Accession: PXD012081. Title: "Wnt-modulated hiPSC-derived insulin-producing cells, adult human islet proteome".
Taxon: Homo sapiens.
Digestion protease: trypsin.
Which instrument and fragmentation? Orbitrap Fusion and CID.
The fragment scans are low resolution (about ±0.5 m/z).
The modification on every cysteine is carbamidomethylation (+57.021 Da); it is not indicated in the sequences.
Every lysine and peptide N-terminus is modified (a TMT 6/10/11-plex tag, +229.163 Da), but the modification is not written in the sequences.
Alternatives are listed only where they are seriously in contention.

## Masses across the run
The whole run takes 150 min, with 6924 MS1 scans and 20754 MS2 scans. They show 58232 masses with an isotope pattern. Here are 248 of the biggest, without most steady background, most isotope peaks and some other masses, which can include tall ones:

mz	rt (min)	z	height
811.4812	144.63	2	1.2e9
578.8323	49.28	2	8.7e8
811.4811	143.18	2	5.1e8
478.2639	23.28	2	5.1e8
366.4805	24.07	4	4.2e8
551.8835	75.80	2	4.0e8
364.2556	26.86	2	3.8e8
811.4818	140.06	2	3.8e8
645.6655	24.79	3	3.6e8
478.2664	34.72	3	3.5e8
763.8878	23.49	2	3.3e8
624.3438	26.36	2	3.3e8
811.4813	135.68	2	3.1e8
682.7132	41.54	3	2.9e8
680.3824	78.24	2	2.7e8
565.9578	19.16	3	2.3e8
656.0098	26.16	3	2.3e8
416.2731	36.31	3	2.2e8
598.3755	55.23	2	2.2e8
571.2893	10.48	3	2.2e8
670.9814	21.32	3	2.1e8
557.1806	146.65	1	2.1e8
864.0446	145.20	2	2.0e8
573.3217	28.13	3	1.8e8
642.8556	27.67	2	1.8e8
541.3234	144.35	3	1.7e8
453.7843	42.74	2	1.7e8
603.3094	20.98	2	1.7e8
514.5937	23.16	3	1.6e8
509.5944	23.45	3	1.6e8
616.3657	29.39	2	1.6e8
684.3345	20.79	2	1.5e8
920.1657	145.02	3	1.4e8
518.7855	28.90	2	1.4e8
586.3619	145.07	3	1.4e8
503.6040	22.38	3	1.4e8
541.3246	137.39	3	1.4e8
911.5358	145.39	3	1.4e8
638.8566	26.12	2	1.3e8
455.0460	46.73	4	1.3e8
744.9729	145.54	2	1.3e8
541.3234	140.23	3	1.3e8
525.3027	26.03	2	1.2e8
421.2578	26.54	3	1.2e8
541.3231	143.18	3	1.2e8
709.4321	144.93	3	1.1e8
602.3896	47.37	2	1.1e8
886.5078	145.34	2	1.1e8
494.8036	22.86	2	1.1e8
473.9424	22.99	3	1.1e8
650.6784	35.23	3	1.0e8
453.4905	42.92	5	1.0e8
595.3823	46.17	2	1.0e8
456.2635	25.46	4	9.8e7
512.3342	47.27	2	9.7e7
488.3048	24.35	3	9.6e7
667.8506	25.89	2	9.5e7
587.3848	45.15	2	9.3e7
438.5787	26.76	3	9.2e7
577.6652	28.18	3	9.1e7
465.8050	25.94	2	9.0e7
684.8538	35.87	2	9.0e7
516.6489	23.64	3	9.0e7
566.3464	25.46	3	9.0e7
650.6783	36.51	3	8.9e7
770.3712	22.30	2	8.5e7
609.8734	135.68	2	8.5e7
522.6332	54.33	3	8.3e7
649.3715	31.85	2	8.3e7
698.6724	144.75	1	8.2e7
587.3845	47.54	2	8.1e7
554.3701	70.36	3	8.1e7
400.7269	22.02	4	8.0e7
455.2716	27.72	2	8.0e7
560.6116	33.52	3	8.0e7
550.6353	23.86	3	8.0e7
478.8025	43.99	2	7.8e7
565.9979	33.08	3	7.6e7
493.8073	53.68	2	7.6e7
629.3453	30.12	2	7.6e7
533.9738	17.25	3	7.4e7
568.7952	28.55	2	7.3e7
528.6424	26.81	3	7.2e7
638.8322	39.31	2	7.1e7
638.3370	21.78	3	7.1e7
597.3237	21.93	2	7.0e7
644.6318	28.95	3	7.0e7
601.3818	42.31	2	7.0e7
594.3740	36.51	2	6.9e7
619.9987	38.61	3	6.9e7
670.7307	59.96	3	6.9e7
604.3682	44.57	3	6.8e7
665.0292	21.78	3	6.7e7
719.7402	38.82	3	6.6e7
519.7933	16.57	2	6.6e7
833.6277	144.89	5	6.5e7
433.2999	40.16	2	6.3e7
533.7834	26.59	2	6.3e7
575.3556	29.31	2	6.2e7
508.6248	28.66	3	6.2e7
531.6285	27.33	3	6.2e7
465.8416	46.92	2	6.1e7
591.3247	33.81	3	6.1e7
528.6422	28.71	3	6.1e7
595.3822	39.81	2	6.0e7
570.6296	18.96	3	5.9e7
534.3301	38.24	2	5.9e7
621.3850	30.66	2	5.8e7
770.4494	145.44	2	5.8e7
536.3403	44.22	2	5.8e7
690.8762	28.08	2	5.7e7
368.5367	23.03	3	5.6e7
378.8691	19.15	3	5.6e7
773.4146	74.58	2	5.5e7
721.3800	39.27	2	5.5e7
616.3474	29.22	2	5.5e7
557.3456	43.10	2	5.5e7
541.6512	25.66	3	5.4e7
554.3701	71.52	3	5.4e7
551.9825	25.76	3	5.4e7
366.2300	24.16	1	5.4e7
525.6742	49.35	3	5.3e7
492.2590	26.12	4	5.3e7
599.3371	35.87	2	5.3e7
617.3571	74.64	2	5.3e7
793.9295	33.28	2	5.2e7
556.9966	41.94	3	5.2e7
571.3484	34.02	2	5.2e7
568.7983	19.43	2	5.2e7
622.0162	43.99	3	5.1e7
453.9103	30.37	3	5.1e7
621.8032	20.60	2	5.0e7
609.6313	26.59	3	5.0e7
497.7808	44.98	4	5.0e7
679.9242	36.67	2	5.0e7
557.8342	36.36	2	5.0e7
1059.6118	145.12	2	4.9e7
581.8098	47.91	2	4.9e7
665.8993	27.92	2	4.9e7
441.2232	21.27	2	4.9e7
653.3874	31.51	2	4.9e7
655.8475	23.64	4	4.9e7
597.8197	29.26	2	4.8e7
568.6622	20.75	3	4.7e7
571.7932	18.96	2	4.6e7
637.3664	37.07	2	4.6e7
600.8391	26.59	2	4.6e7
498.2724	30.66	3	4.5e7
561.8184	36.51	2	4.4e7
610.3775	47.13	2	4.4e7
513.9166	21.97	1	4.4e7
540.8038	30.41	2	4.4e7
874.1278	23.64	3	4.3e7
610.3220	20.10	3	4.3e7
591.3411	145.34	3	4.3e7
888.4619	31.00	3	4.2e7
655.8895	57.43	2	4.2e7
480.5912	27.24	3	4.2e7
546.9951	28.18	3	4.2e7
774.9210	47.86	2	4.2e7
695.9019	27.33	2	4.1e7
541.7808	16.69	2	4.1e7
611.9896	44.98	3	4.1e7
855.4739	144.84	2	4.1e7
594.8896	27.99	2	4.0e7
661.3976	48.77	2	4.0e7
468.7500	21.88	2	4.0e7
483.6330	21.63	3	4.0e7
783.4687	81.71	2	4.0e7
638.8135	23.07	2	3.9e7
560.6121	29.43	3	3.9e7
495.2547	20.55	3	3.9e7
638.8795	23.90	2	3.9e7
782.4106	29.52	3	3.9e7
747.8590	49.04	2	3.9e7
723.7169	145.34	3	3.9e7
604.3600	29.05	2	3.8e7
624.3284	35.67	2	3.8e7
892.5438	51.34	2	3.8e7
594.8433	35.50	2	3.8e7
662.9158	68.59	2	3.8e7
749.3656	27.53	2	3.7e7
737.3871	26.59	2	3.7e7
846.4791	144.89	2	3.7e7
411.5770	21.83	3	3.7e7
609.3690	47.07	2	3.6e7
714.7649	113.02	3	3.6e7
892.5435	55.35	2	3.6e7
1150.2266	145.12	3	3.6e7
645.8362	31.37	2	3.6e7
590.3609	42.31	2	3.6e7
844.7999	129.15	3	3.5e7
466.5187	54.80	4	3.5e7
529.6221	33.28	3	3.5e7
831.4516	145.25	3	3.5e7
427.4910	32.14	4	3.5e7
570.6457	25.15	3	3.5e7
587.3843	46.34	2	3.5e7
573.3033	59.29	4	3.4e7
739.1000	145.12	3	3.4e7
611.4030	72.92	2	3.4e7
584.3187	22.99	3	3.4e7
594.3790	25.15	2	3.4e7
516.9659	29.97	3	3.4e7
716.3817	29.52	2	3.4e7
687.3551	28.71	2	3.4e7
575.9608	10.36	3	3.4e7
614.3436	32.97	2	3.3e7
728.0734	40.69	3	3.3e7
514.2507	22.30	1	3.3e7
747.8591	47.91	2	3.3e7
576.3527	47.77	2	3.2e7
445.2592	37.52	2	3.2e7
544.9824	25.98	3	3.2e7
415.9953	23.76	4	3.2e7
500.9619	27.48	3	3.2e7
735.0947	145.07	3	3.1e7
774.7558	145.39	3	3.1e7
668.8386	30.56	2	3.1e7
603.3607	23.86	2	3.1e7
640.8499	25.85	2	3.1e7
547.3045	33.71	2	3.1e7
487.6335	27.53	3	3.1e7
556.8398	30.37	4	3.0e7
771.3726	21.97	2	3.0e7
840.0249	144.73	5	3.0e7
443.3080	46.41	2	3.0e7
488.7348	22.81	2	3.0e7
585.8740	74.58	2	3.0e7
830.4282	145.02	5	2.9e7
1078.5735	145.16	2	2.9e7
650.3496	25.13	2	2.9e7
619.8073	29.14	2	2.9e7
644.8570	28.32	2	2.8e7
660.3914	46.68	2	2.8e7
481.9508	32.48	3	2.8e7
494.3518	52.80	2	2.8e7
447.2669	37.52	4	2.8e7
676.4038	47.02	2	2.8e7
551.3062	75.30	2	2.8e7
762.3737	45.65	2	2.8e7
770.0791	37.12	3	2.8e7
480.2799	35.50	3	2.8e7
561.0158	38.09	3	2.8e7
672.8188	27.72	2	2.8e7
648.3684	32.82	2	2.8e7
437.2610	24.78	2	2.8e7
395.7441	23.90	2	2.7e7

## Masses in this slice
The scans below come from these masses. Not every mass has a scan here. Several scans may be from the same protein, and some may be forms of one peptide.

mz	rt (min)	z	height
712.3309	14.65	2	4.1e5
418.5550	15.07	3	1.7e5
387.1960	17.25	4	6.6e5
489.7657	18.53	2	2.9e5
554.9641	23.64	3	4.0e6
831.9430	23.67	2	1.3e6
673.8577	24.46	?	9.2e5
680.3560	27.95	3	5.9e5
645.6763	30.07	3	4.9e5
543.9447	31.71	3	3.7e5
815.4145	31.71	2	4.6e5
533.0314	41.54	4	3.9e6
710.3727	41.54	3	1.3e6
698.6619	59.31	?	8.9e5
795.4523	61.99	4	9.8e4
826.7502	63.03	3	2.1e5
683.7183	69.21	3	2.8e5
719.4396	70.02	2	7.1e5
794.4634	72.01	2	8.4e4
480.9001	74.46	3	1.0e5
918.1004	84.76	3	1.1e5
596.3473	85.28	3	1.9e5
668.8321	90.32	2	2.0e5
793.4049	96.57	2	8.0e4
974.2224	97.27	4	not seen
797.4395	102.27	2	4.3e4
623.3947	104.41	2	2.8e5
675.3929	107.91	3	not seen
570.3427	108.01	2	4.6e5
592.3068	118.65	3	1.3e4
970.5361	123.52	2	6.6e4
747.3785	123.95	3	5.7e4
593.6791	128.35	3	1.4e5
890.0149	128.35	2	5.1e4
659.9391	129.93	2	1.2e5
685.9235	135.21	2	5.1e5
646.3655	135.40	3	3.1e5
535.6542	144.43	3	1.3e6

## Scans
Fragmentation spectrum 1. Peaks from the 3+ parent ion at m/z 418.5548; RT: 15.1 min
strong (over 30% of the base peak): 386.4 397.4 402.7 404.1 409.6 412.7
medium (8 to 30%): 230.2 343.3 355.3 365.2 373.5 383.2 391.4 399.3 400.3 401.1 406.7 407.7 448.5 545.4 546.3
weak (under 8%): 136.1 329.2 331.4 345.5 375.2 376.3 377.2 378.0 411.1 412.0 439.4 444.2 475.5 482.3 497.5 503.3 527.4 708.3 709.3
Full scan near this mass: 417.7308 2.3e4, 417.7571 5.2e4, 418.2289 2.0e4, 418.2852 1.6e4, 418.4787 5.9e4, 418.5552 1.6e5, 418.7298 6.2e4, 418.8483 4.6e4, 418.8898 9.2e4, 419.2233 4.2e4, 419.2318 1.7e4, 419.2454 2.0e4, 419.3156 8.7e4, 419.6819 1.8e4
Assignments: imm(Y) (136.1); b1 (331.4); y3 (399.3); precursor-H2O^3 (412.7); b2 (444.2); b3-H2O (527.4); b3 (545.4); y4 (546.3); b4 (708.3)
Best match: TLTYM[Oxidation]SHR
Assignment confidence: 0.95
Competing matches: none

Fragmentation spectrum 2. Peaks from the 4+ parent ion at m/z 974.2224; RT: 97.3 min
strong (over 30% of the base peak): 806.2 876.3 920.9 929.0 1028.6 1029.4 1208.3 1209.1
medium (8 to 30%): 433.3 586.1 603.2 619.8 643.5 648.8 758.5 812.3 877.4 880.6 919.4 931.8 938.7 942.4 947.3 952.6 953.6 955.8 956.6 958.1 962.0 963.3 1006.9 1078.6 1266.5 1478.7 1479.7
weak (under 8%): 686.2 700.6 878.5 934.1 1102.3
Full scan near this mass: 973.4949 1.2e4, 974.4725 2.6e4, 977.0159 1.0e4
Assignments: y2 (433.3); y6^2 (586.1); y7^2 (643.5); y9^2 (758.5); y17^3 (806.2); b6 (876.3); b6 iso1 (877.4); y11^2 (880.6); b14^2 (919.4); y12^2 (929.0); y20^3 (931.8); y22^3 (1006.9); y14^2 (1029.4); y15^2 (1078.6); b8 (1102.3); y17^2 (1208.3); y18^2 (1266.5); b11 (1478.7); b11 iso1 (1479.7)
Best match: M[Oxidation]LESGLPEM[Oxidation]NDPYVLSPEDDDDHQKDGK
Assignment confidence: 0.99
Competing matches: none

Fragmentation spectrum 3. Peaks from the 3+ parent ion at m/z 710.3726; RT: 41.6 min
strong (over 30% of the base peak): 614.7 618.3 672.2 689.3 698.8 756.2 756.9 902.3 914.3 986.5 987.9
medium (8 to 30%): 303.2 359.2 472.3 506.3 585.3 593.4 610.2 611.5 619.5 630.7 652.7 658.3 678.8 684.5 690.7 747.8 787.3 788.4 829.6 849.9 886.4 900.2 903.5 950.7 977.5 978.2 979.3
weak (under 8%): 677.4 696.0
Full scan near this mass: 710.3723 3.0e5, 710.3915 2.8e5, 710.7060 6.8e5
Assignments: y2 (303.2); b1 (359.2); b2 (472.3); b3 (585.3); y7^2 (614.7); y4 (618.3); y4 iso1 (619.5); b7^2 (630.7); b4 or y8^2 (672.2); b8^2 (698.8); b9^2 (756.2); b5 (787.3); b5 iso1 (788.4); y11^2 (829.6); b10^2 (849.9); y12^2 (886.4); b6 (902.3); b11^2 (914.3); b12^2 (978.2)
Best match: EILSDDKHDWEQR
Assignment confidence: 0.99
Competing matches: none

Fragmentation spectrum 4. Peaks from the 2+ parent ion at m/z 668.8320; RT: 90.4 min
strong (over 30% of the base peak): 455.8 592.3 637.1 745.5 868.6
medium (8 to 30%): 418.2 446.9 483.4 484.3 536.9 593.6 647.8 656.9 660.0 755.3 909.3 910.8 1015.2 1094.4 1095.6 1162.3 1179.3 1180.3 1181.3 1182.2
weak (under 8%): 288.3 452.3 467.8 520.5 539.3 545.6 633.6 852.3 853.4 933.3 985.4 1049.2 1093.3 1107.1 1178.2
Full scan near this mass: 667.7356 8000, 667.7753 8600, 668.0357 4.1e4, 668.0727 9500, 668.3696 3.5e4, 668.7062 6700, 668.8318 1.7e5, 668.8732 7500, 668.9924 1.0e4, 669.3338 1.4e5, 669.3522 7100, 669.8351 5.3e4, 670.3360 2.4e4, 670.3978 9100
Assignments: y3-NH3 (452.3); b3 (592.3); precursor-H2O^2 (660.0); y5 (745.5); b4 (755.3); b5 (868.6)
Best match: SCDYLFFR
Assignment confidence: 0.99
Competing matches: none

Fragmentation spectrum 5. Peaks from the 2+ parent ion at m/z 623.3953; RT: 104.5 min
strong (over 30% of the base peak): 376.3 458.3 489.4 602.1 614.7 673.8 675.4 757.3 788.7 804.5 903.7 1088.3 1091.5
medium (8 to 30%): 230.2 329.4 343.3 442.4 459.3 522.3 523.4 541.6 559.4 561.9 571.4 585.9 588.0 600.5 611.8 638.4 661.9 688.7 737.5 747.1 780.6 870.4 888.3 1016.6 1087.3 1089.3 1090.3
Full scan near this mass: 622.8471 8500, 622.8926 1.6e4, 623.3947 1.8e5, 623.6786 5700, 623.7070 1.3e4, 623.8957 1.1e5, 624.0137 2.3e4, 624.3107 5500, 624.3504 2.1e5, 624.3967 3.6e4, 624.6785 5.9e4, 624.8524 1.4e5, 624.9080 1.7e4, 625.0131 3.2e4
Assignments: y4-H2O^2 (329.4); b1 (343.3); y1 (376.3); b2 (458.3); b2 iso1 (459.3); y2 (489.4); b3 (571.4); y3-H2O or a4 (600.5); precursor-H2O^2 (614.7); y4 (675.4); b5 (757.3); y5 (788.7); b6 (870.4); y6 (903.7)
Best match: LDLGELK
Assignment confidence: 0.75
Competing matches: anything else 0.25

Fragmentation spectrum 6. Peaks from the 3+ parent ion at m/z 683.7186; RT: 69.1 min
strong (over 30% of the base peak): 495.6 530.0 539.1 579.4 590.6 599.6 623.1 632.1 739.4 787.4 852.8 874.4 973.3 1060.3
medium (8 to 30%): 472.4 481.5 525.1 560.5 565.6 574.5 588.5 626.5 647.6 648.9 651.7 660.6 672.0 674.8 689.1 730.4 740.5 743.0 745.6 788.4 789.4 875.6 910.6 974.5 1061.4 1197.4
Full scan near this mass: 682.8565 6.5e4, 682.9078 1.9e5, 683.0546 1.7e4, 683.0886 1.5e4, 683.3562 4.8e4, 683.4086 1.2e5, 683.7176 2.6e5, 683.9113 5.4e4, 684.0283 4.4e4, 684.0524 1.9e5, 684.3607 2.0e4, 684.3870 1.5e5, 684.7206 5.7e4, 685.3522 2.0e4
Assignments: b7^2 (495.6); b8^2 (539.1); y5 (560.5); b9-H2O^2 (579.4); b9^2 (588.5); y12^2 (599.6); b4 (626.5); b10^2 (632.1); b11^2 (660.6); b12^2 (689.1); y7 (730.4); b5 (739.4); b5 iso1 (740.5); b13^2 (745.6); y8 (787.4); y8 iso1 (788.4); y16^2 (789.4); b15^2 or b6 (852.8); y9 (874.4); y10 (973.3); y10 iso1 (974.5)
Best match: QNPGILHSVSGGLQSAVR
Assignment confidence: 0.99
Competing matches: none

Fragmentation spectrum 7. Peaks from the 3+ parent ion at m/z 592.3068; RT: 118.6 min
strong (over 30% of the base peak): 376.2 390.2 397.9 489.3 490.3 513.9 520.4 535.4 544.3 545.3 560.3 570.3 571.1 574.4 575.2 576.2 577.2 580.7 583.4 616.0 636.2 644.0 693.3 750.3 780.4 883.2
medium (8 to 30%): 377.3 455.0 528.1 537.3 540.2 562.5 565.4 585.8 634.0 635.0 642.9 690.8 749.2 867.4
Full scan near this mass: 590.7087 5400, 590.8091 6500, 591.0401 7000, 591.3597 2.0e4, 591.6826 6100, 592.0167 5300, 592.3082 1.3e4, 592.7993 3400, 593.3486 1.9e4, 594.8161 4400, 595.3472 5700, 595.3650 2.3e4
Assignments: y3 (390.2); y4 (489.3); b6^2 (513.9); b7^2 (570.3); y9-H2O^2 (585.8); y5 (636.2); b8^2 (644.0); b9^2 (693.3); y6 (749.2); b4 (750.3)
Best match: IFPYEM[Oxidation]LM[Oxidation]VTNR
Assignment confidence: 0.99
Competing matches: none

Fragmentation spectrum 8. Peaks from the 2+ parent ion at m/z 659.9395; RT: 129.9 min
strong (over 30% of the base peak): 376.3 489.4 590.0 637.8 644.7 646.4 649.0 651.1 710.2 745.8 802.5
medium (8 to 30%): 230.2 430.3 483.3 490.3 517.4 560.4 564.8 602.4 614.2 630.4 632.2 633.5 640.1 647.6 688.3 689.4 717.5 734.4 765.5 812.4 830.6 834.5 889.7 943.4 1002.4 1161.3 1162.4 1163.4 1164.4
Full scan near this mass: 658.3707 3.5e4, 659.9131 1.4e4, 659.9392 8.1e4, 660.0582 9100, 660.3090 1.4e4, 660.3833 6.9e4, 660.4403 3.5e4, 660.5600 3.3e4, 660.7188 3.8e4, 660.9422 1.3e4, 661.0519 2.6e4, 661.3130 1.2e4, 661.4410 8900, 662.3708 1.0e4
Assignments: y1 (376.3); b2 (430.3); y2 or a3 (489.4); b3 (517.4); y3 (602.4); b4 (630.4); precursor-H2O^2 (651.1); y4 (689.4); b5 (717.5); y5 (802.5); b6-H2O (812.4); b6 (830.6); y6 (889.7); b7 (943.4)
Best match: SLSLSILK
Assignment confidence: 0.98
Competing matches: none

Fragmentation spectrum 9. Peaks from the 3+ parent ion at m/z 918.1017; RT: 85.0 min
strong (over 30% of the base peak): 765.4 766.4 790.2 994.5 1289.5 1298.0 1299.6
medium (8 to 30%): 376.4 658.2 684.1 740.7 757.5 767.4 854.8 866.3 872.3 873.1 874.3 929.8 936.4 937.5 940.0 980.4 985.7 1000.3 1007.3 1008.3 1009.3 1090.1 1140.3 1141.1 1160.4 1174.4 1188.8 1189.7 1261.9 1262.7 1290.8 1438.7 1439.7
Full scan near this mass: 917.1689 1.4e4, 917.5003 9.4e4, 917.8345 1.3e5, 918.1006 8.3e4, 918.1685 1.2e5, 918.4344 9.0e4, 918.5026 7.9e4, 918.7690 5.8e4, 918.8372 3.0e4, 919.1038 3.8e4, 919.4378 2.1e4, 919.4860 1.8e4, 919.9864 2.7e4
Assignments: y12^2 (658.2); b5 (757.5); y6 (765.4); y6 iso1 (766.4); y8 (936.4); b16^2 (994.5); b7 (1000.3); y9 (1007.3); b8 (1160.4); b21^2 (1289.5); b10 (1438.7); b10 iso1 (1439.7)
Best match: IDVSINECYDGSYAGNPQDIHR
Assignment confidence: 0.90
Competing matches: none

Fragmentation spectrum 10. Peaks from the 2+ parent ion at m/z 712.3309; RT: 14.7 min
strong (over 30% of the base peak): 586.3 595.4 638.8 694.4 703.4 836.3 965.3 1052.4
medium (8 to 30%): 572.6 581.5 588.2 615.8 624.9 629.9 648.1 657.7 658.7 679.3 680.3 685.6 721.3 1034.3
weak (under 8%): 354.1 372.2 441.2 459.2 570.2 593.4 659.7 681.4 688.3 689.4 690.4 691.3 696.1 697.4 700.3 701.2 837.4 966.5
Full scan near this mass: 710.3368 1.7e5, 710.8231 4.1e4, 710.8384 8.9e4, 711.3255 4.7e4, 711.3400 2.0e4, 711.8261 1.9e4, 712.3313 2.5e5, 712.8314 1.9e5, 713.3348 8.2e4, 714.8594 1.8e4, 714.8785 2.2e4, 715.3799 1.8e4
Assignments: y3-H2O (354.1); y3 (372.2); y4-H2O (441.2); y4 (459.2); y5-H2O (570.2); y5 (588.2); b3 (593.4); b8^2 (595.4); b9^2 (638.8); b4 (721.3); b5 (836.3); b5 iso1 (837.4); b6 (965.3); b7-H2O (1034.3); b7 (1052.4)
Best match: YTVQDESHSE
Assignment confidence: 0.99
Competing matches: none

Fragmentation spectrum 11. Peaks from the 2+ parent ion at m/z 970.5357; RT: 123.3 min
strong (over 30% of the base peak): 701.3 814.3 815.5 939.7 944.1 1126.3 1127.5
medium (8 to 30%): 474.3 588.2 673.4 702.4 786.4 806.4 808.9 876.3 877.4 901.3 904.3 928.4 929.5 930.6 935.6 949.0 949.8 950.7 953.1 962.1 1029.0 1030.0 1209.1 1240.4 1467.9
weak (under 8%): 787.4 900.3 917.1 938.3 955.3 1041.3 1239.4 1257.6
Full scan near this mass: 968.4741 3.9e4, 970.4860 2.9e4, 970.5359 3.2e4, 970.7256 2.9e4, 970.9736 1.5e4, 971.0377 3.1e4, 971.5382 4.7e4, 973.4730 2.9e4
Assignments: y4 or b2 (474.3); b3 (588.2); a4 (673.4); b4 (701.3); b4 iso1 (702.4); a5 (786.4); b5 (814.3); b5 iso1 (815.5); y8 (900.3); y10 (1126.3)
Best match: EDNLIPEQINASIVR
Assignment confidence: 0.90
Competing matches: none

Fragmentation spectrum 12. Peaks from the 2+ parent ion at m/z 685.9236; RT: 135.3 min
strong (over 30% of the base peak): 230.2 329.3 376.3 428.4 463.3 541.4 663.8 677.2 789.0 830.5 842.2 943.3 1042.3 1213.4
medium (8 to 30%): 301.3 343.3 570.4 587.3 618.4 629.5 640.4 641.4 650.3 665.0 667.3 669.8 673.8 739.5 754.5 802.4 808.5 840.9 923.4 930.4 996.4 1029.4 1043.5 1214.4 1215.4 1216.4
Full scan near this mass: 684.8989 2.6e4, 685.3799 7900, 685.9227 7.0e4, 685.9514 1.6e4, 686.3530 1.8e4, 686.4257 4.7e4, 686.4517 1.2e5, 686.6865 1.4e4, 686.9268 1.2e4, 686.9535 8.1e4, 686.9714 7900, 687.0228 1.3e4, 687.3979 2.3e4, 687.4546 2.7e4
Assignments: a1 (301.3); b1 (329.3); b2 (428.4); b3 (541.4); precursor-H2O^2 (677.2); b5 (739.5); y7 (830.5)
Best match: VVLPTLACLR
Assignment confidence: 0.99
Competing matches: none

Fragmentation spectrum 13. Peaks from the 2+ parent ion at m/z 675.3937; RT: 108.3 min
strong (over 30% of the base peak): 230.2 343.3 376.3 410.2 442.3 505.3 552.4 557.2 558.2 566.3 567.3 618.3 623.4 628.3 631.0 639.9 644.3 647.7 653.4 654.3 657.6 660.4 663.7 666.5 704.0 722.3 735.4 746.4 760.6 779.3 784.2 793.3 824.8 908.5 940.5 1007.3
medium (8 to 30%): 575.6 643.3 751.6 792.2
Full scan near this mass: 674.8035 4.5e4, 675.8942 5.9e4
Assignments: b1 (343.3); b2 (442.3); b3 (628.3); precursor-H2O^2 (666.5); y6 (722.3); y7 (908.5); y8 (1007.3)
Best match: IVWPVSYTR
Assignment confidence: 0.95
Competing matches: none

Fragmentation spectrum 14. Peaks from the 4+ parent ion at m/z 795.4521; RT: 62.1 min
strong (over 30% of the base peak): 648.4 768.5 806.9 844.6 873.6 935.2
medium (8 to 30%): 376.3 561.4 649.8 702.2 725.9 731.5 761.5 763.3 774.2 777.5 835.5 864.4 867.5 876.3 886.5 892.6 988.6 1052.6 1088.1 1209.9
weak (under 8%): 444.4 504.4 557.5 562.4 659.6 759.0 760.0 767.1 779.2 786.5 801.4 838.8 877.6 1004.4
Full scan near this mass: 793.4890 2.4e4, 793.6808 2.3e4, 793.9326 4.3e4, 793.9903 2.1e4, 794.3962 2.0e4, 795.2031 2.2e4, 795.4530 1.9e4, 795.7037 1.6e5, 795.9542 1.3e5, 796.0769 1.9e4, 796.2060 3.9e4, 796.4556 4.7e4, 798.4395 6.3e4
Assignments: y1 (376.3); y2 (504.4); y3 (561.4); y3 iso1 (562.4); y4 (648.4); b13^3 (702.2); b14^3 (725.9); y5 (761.5); b15^3 (768.5); b3-NH3 (786.5); b16^3 (806.9); b17^3 (844.6); b18^3 (873.6); b10-H2O^2 (877.6); b10^2 (886.5); b19^3 (892.6); b20^3 (935.2); b12^2 (988.6); b13^2 (1052.6); b14^2 (1088.1); b16^2 (1209.9)
Best match: KSEKPLENGTGFQAQDISGQK
Assignment confidence: 0.99
Competing matches: none

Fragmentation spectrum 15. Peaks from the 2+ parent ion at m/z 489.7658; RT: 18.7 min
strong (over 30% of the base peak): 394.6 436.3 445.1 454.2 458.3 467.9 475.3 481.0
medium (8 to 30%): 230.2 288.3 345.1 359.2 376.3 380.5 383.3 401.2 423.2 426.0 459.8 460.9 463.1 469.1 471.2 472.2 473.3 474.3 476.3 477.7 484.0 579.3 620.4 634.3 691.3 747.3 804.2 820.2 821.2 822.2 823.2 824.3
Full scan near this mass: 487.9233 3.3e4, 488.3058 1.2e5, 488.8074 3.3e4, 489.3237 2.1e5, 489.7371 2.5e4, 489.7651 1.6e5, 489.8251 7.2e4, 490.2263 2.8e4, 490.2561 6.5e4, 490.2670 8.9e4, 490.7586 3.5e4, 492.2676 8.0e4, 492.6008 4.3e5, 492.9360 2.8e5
Assignments: y3 (345.1); b1 (359.2); a3 (475.3); precursor-H2O^2 (481.0); y6 (620.4); b4 (634.3); b5 (747.3); b6 (804.2)
Best match: ESGMLGR
Assignment confidence: 0.95
Competing matches: none

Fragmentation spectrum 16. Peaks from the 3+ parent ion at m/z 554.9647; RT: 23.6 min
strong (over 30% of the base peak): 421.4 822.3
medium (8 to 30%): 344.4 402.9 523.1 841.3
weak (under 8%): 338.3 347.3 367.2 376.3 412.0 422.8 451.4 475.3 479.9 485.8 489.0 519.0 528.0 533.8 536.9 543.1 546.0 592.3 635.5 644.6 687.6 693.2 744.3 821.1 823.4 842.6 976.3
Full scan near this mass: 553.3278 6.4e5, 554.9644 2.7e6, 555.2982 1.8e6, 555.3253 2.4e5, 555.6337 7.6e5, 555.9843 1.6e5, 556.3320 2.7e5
Assignments: y4^2 (344.4); y1 (376.3); b5-H2O^2 (402.9); y6^2 (421.4); b7^2 (489.0); y4 (687.6); y5 (744.3); b5 (822.3); b5 iso1 (823.4); y6 (841.3); b7 (976.3)
Best match: SQM[Oxidation]TEPGPDVK
Assignment confidence: 0.99
Competing matches: none

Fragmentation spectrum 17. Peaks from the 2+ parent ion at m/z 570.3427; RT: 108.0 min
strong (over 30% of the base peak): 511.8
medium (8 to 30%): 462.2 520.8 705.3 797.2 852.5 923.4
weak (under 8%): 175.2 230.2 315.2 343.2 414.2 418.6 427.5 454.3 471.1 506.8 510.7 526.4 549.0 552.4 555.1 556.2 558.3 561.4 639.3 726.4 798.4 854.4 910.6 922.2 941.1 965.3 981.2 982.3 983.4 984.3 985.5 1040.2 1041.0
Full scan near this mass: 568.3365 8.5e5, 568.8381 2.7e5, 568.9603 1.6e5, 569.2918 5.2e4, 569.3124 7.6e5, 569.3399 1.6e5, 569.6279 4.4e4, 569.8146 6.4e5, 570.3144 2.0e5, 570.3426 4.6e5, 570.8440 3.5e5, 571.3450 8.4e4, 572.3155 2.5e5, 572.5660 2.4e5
Assignments: y1 (175.2); a1 (315.2); b1 (343.2); b2 (414.2); b4 (558.3); precursor-H2O^2 (561.4); y5 (639.3); b5 (705.3); y6 (726.4); y7 (797.2); y7 iso1 (798.4); b6 (852.5)
Best match: IASGFFLR
Assignment confidence: 0.99
Competing matches: none

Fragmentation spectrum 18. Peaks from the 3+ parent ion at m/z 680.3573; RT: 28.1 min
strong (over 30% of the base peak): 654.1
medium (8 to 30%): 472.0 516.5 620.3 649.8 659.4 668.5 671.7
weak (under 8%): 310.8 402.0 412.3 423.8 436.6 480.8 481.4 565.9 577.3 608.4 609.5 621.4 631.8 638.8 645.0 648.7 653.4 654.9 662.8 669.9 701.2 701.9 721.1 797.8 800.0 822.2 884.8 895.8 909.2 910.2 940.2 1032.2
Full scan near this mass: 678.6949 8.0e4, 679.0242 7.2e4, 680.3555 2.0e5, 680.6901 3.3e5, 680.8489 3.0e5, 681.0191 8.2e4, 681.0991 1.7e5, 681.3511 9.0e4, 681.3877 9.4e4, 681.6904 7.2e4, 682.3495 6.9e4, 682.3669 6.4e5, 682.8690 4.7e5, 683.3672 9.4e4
Assignments: b8^2 (516.5); b9^2 (565.9); b3 (577.3); b10^2 (609.5); y5 (620.3); y5 iso1 (621.4); y7 (822.2); y8 (909.2); y8 iso1 (910.2)
Best match: LSM[Oxidation]PQSAAVSTTPPHNR
Assignment confidence: 0.90
Competing matches: none

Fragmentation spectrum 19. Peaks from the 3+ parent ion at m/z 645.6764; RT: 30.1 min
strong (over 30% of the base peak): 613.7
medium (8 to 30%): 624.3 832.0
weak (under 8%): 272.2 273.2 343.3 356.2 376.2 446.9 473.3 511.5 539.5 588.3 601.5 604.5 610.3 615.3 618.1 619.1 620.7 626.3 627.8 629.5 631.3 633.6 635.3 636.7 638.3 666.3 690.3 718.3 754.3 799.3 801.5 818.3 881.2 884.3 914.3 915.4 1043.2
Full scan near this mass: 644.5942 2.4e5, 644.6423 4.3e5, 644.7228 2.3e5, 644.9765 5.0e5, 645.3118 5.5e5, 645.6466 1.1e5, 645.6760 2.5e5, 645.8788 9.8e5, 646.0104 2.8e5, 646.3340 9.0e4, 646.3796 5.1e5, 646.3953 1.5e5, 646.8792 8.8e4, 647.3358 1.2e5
Assignments: b6^2 (446.9); y12-H2O^2 (626.3); y12^2 (635.3); b4 (666.3); y9 (914.3); y9 iso1 (915.4); y10 (1043.2)
Best match: LVSHPEEPVAGAQTDR
Assignment confidence: 0.90
Competing matches: none

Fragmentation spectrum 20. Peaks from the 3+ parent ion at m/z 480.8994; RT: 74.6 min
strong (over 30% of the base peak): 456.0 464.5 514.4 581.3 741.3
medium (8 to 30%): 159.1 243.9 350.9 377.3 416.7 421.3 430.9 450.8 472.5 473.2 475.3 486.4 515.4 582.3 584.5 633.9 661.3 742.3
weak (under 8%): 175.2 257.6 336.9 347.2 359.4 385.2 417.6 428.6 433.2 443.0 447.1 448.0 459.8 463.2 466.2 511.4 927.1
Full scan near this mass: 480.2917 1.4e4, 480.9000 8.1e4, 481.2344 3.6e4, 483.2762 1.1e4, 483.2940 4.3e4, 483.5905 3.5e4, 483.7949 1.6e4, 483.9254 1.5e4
Assignments: imm(W) (159.1); y1 (175.2); b2^2 (257.6); b3^2 (350.9); b1 (377.3); y3 (421.3); b4^2 (430.9); y6^2 (464.5); precursor-H2O^3 (475.3); b2 (514.4); b2 iso1 (515.4); y4 (581.3); y4 iso1 (582.3); b6^2 (584.5); b7^2 (633.9); y5 (741.3); y5 iso1 (742.3)
Best match: FHWCCFVR
Assignment confidence: 0.99
Competing matches: none

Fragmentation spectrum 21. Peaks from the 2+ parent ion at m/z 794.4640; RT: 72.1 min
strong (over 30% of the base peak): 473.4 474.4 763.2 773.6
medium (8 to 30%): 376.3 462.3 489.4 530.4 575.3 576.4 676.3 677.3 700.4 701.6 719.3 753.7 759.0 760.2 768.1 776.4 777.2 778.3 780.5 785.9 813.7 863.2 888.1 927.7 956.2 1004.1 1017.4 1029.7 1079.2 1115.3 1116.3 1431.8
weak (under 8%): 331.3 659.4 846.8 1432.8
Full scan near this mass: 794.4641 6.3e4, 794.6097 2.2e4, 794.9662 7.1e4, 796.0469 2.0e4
Assignments: b1 (331.3); y1 (376.3); b2 (462.3); y2 (473.4); y2 iso1 (474.4); b3 (575.3); b3 iso1 (576.4); b4-NH3 (659.4); b4 (676.3); y5 (700.4); b9 (1115.3)
Best match: TMLTDPGAVPK
Assignment confidence: 0.99
Competing matches: none

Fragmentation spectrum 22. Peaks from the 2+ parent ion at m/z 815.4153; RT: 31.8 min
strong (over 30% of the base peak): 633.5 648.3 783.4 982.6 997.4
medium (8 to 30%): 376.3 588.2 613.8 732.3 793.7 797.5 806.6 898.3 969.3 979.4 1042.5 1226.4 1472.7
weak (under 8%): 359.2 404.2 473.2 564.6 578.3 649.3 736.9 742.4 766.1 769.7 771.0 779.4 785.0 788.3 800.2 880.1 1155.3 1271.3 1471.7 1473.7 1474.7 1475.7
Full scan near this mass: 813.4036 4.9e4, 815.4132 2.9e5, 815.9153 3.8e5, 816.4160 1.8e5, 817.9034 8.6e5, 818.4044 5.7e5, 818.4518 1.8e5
Assignments: y1 (376.3); y3 (633.5); b4 (648.3); b4 iso1 (649.3); y4 (732.3); precursor-H2O^2 (806.6); b6 (898.3); b7-H2O (979.4); y6 (982.6); b7 (997.4); a9 (1226.4)
Best match: ESSDYSVPCK
Assignment confidence: 0.99
Competing matches: none

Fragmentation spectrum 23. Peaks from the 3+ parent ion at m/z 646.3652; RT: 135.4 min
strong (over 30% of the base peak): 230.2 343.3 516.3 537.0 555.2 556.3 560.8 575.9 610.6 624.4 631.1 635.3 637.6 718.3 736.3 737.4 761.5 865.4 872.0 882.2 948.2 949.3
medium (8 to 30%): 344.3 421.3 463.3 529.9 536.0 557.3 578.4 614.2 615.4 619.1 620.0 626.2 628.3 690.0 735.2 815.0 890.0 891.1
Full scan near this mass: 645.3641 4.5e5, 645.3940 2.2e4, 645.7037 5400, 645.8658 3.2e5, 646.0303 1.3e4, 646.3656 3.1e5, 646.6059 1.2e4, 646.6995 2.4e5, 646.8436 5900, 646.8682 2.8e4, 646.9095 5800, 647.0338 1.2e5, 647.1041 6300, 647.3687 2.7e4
Assignments: b6^2 (463.3); b7^2 (537.0); b8^2 (610.6); y5-NH3 (614.2); y5 (631.1); y6 (718.3); b11^2 (761.5); y7 (865.4); b13^2 (882.2)
Best match: RPEILSFFSTNLQR
Assignment confidence: 0.99
Competing matches: none

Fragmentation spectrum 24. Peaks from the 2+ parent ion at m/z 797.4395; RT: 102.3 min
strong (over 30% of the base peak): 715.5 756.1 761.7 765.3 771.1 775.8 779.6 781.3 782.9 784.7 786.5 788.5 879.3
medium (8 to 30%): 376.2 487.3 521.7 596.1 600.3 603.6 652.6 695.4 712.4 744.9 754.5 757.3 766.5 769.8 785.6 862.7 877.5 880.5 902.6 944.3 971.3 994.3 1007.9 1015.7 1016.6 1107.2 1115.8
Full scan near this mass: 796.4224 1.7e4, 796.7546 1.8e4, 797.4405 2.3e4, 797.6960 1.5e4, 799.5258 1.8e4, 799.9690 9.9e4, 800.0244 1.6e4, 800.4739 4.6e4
Assignments: b2 (487.3); b3 (600.3); b4 (715.5); precursor-H2O^2 (788.5); y7 (879.3); y8 (994.3); y9 (1107.2)
Best match: TRLDSSIRNM[Oxidation]R
Assignment confidence: 0.25
Competing matches: anything else 0.75

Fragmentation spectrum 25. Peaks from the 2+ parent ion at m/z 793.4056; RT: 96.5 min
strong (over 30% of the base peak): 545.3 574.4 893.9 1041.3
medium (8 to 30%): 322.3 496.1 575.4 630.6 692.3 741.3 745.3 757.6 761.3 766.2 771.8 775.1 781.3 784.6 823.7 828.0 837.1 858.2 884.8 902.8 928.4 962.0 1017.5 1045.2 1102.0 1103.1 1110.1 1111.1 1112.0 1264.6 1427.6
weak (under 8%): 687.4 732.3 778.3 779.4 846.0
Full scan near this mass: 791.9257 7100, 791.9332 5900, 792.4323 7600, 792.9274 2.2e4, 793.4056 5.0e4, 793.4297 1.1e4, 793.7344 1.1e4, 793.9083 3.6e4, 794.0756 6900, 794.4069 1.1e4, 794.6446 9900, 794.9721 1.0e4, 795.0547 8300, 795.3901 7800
Assignments: y2 (322.3); b3 (545.3); b5 (745.3); precursor-H2O^2 (784.6); b6 (858.2); y7 (928.4); y8 (1041.3); b9 (1264.6)
Best match: EADLSLYNEFR
Assignment confidence: 0.99
Competing matches: none

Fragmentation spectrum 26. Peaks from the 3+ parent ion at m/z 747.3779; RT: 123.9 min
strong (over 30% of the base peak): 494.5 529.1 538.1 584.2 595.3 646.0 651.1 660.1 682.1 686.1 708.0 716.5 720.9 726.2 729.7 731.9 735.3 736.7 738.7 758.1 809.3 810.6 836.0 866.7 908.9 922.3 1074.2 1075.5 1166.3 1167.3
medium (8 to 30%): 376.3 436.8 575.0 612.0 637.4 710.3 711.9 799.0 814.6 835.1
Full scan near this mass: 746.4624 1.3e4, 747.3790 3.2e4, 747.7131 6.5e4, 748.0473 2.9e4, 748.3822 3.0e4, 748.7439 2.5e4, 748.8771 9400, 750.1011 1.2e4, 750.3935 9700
Assignments: b5^2 (436.8); y10-H2O^2 or y10-NH3^2 (575.0); y10^2 (584.2); y5 (595.3); b9^2 (660.1); y6 (708.0); b10^2 (716.5); b4 (758.1); y7 (809.3); b12-H2O^2 or b12-NH3^2 (814.6); y8 (922.3); b7 (1074.2); y10 (1166.3); y10 iso1 (1167.3)
Best match: VHYENN[Deamidated]SPFLTITSMTR
Assignment confidence: 0.65
Competing matches: VHYEN[Deamidated]NSPFLTITSMTR 0.30

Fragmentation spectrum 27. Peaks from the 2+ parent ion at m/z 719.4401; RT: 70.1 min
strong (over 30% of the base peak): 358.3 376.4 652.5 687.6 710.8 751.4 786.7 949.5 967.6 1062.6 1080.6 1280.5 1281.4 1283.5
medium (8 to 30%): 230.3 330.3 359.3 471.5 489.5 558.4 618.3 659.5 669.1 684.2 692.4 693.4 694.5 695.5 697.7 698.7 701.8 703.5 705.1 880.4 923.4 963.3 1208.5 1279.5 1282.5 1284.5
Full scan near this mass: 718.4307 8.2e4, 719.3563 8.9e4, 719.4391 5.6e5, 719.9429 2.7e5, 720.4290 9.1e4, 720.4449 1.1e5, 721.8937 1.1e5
Assignments: a1 (330.3); b1 (358.3); b1 iso1 (359.3); y1 (376.4); b2 (471.5); y2 (489.5); b3 (558.4); y3 (652.5); a4 (659.5); b4 (687.6); precursor-H2O^2 (710.8); y4 (751.4); b5 (786.7); b6 (949.5); y6 (967.6); b7 (1062.6); y7 (1080.6)
Best match: QLSEVYIK
Assignment confidence: 0.99
Competing matches: none

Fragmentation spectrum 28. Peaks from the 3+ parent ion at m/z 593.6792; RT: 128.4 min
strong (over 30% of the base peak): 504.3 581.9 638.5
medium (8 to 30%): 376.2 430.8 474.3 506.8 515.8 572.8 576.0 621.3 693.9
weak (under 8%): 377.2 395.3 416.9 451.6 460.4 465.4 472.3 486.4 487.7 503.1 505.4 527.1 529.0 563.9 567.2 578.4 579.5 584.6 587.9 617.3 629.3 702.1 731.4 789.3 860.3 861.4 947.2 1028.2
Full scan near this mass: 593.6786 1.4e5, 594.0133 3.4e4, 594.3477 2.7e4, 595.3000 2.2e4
Assignments: y1 (376.2); b6^2 (430.8); y6^2 (460.4); b7^2 or b2 (474.3); y2 (504.3); y2 iso1 (505.4); b8-H2O^2 (515.8); b9-H2O^2 (572.8); b9^2 (581.9); y3 (617.3); b3 (621.3); b10^2 (638.5); y4 (731.4); b5 (789.3)
Best match: FPFPAASTNLQK
Assignment confidence: 0.99
Competing matches: none

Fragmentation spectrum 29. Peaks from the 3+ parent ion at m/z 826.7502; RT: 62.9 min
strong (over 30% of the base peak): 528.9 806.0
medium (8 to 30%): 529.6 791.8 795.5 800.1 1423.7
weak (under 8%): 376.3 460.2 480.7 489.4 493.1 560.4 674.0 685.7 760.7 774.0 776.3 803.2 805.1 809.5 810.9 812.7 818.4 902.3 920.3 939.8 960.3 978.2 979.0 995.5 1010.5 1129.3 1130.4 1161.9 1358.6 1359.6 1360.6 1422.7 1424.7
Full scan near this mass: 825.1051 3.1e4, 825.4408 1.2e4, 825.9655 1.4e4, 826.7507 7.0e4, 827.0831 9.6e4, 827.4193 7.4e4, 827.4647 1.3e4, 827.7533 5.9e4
Assignments: y1 (376.3); b2 (460.2); y2 (489.4); b8^2 (528.9); y3 (560.4); y5 (776.3); y12-H2O^2 (795.5); b16^2 (995.5); y10 (1422.7)
Best match: DN[Deamidated]TRPGANSPEM[Oxidation]WSEAIK
Assignment confidence: 0.45
Competing matches: DNTRPGAN[Deamidated]SPEM[Oxidation]WSEAIK 0.35; anything else 0.20

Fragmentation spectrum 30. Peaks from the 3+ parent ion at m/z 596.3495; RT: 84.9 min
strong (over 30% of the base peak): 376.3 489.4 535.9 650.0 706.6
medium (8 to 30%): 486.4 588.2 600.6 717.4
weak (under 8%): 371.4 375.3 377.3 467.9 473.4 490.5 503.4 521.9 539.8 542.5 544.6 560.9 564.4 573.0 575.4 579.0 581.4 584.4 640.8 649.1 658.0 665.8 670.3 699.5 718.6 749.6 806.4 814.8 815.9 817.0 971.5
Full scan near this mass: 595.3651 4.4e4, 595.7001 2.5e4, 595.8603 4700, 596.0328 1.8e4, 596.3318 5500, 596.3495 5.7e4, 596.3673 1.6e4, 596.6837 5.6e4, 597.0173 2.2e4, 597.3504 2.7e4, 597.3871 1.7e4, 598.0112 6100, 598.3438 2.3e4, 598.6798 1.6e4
Assignments: b6^2 (371.4); y1 (376.3); y1 iso1 (377.3); b8^2 (486.4); y2 (489.4); y2 iso1 (490.5); b9^2 (535.9); b4 (542.5); y3 (588.2); b10^2 (600.6); b11^2 (650.0); b5 (670.3); b12^2 (706.6); y4 (717.4); y4 iso1 (718.6); b8 (971.5)
Best match: AAAVQADDVEVLK
Assignment confidence: 0.99
Competing matches: none

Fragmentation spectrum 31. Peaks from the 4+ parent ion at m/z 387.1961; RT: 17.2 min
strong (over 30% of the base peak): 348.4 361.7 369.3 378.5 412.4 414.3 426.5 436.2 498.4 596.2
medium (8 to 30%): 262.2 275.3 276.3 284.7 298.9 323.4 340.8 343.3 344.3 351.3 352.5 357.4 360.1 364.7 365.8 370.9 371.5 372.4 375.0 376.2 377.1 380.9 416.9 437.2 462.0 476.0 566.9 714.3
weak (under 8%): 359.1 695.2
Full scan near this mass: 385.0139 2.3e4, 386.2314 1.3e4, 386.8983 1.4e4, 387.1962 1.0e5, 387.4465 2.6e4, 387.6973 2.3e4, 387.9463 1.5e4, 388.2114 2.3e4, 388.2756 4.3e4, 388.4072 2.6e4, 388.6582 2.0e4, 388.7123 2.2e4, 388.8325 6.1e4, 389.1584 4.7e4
Assignments: y2 or b3^2 (276.3); b1 (343.3); y5^2 (348.4); y8^3 (378.5); b2 (414.3); y6^2 (416.9); b5^2 (426.5); y3 (436.2); y3 iso1 (437.2); b6^2 (476.0); y7^2 (498.4); y8^2 (566.9); y4 (596.2); y5 (695.2)
Best match: LAHYHVCCTR
Assignment confidence: 0.99
Competing matches: none

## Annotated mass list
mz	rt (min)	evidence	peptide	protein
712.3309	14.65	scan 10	YTVQDESHSE	RACK1
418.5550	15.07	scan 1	TLTYM[Oxidation]SHR	SUZ12
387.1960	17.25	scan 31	LAHYHVCCTR	GNE
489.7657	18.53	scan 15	ESGMLGR	TMEM209
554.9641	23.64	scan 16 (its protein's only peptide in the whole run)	SQM[Oxidation]TEPGPDVK	IMPACT (rests on one peptide)
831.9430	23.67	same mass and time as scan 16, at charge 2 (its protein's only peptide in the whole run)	SQM[Oxidation]TEPGPDVK	IMPACT (rests on one peptide)
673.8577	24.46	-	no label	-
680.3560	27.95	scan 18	LSM[Oxidation]PQSAAVSTTPPHNR	RALGAPB
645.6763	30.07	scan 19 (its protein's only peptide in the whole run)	LVSHPEEPVAGAQTDR	RTEL1 (rests on one peptide)
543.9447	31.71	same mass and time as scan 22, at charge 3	ESSDYSVPCK	ATM
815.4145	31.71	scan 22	ESSDYSVPCK	ATM
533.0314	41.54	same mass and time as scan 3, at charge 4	EILSDDKHDWEQR	CLASP1
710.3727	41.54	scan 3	EILSDDKHDWEQR	CLASP1
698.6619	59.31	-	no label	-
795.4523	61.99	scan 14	KSEKPLENGTGFQAQDISGQK	RANBP2
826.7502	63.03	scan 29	DN[Deamidated]TRPGANSPEM[Oxidation]WSEAIK (site uncertain)	DDX1
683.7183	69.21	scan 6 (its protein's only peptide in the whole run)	QNPGILHSVSGGLQSAVR	WNT1 (rests on one peptide)
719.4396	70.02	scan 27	QLSEVYIK	ATM
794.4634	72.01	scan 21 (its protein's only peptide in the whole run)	TMLTDPGAVPK	ZDHHC7 (rests on one peptide)
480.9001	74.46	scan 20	FHWCCFVR	WNT5B
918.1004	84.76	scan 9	IDVSINECYDGSYAGNPQDIHR	SUZ12
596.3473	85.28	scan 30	AAAVQADDVEVLK	INTS1
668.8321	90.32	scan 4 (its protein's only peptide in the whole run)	SCDYLFFR	CFAP418 (rests on one peptide)
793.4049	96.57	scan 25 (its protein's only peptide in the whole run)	EADLSLYNEFR	RAB3IP (rests on one peptide)
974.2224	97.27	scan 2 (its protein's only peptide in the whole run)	M[Oxidation]LESGLPEM[Oxidation]NDPYVLSPEDDDDHQKDGK	ZNF384 (rests on one peptide)
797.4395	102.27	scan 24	TRLDSSIRNM[Oxidation]R (only a guess)	-
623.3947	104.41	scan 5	LDLGELK (uncertain)	-
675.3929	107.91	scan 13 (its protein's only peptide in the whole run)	IVWPVSYTR	SEMA3A (rests on one peptide)
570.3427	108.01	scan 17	IASGFFLR	ATM
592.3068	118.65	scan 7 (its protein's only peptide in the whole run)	IFPYEM[Oxidation]LM[Oxidation]VTNR	ABLIM1 (rests on one peptide)
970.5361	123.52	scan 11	EDNLIPEQINASIVR	PTPN13
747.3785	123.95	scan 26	VHYENN[Deamidated]SPFLTITSMTR (site uncertain)	RPN1
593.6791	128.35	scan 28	FPFPAASTNLQK	SMG7
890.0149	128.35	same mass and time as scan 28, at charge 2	FPFPAASTNLQK	SMG7
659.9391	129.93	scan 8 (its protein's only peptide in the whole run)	SLSLSILK	NOM1 (rests on one peptide)
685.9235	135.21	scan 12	VVLPTLACLR	PLCB1
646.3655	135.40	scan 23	RPEILSFFSTNLQR	INTS1
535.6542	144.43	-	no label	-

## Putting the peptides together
- Scans 1 and 9: 2 peptides of Polycomb protein SUZ12 (SUZ12, Q15022). These scans cover residues 114-121 and 487-508 of its 739 residues.
- Scans 17, 22 and 27: 3 peptides of Serine-protein kinase ATM (ATM, Q13315). These scans cover residues 376-385, 798-805 and 2197-2204 of its 3056 residues.
- Scans 23 and 30: 2 peptides of Integrator complex subunit 1 (INTS1, Q8N201). These scans cover residues 683-695 and 2077-2090 of its 2190 residues.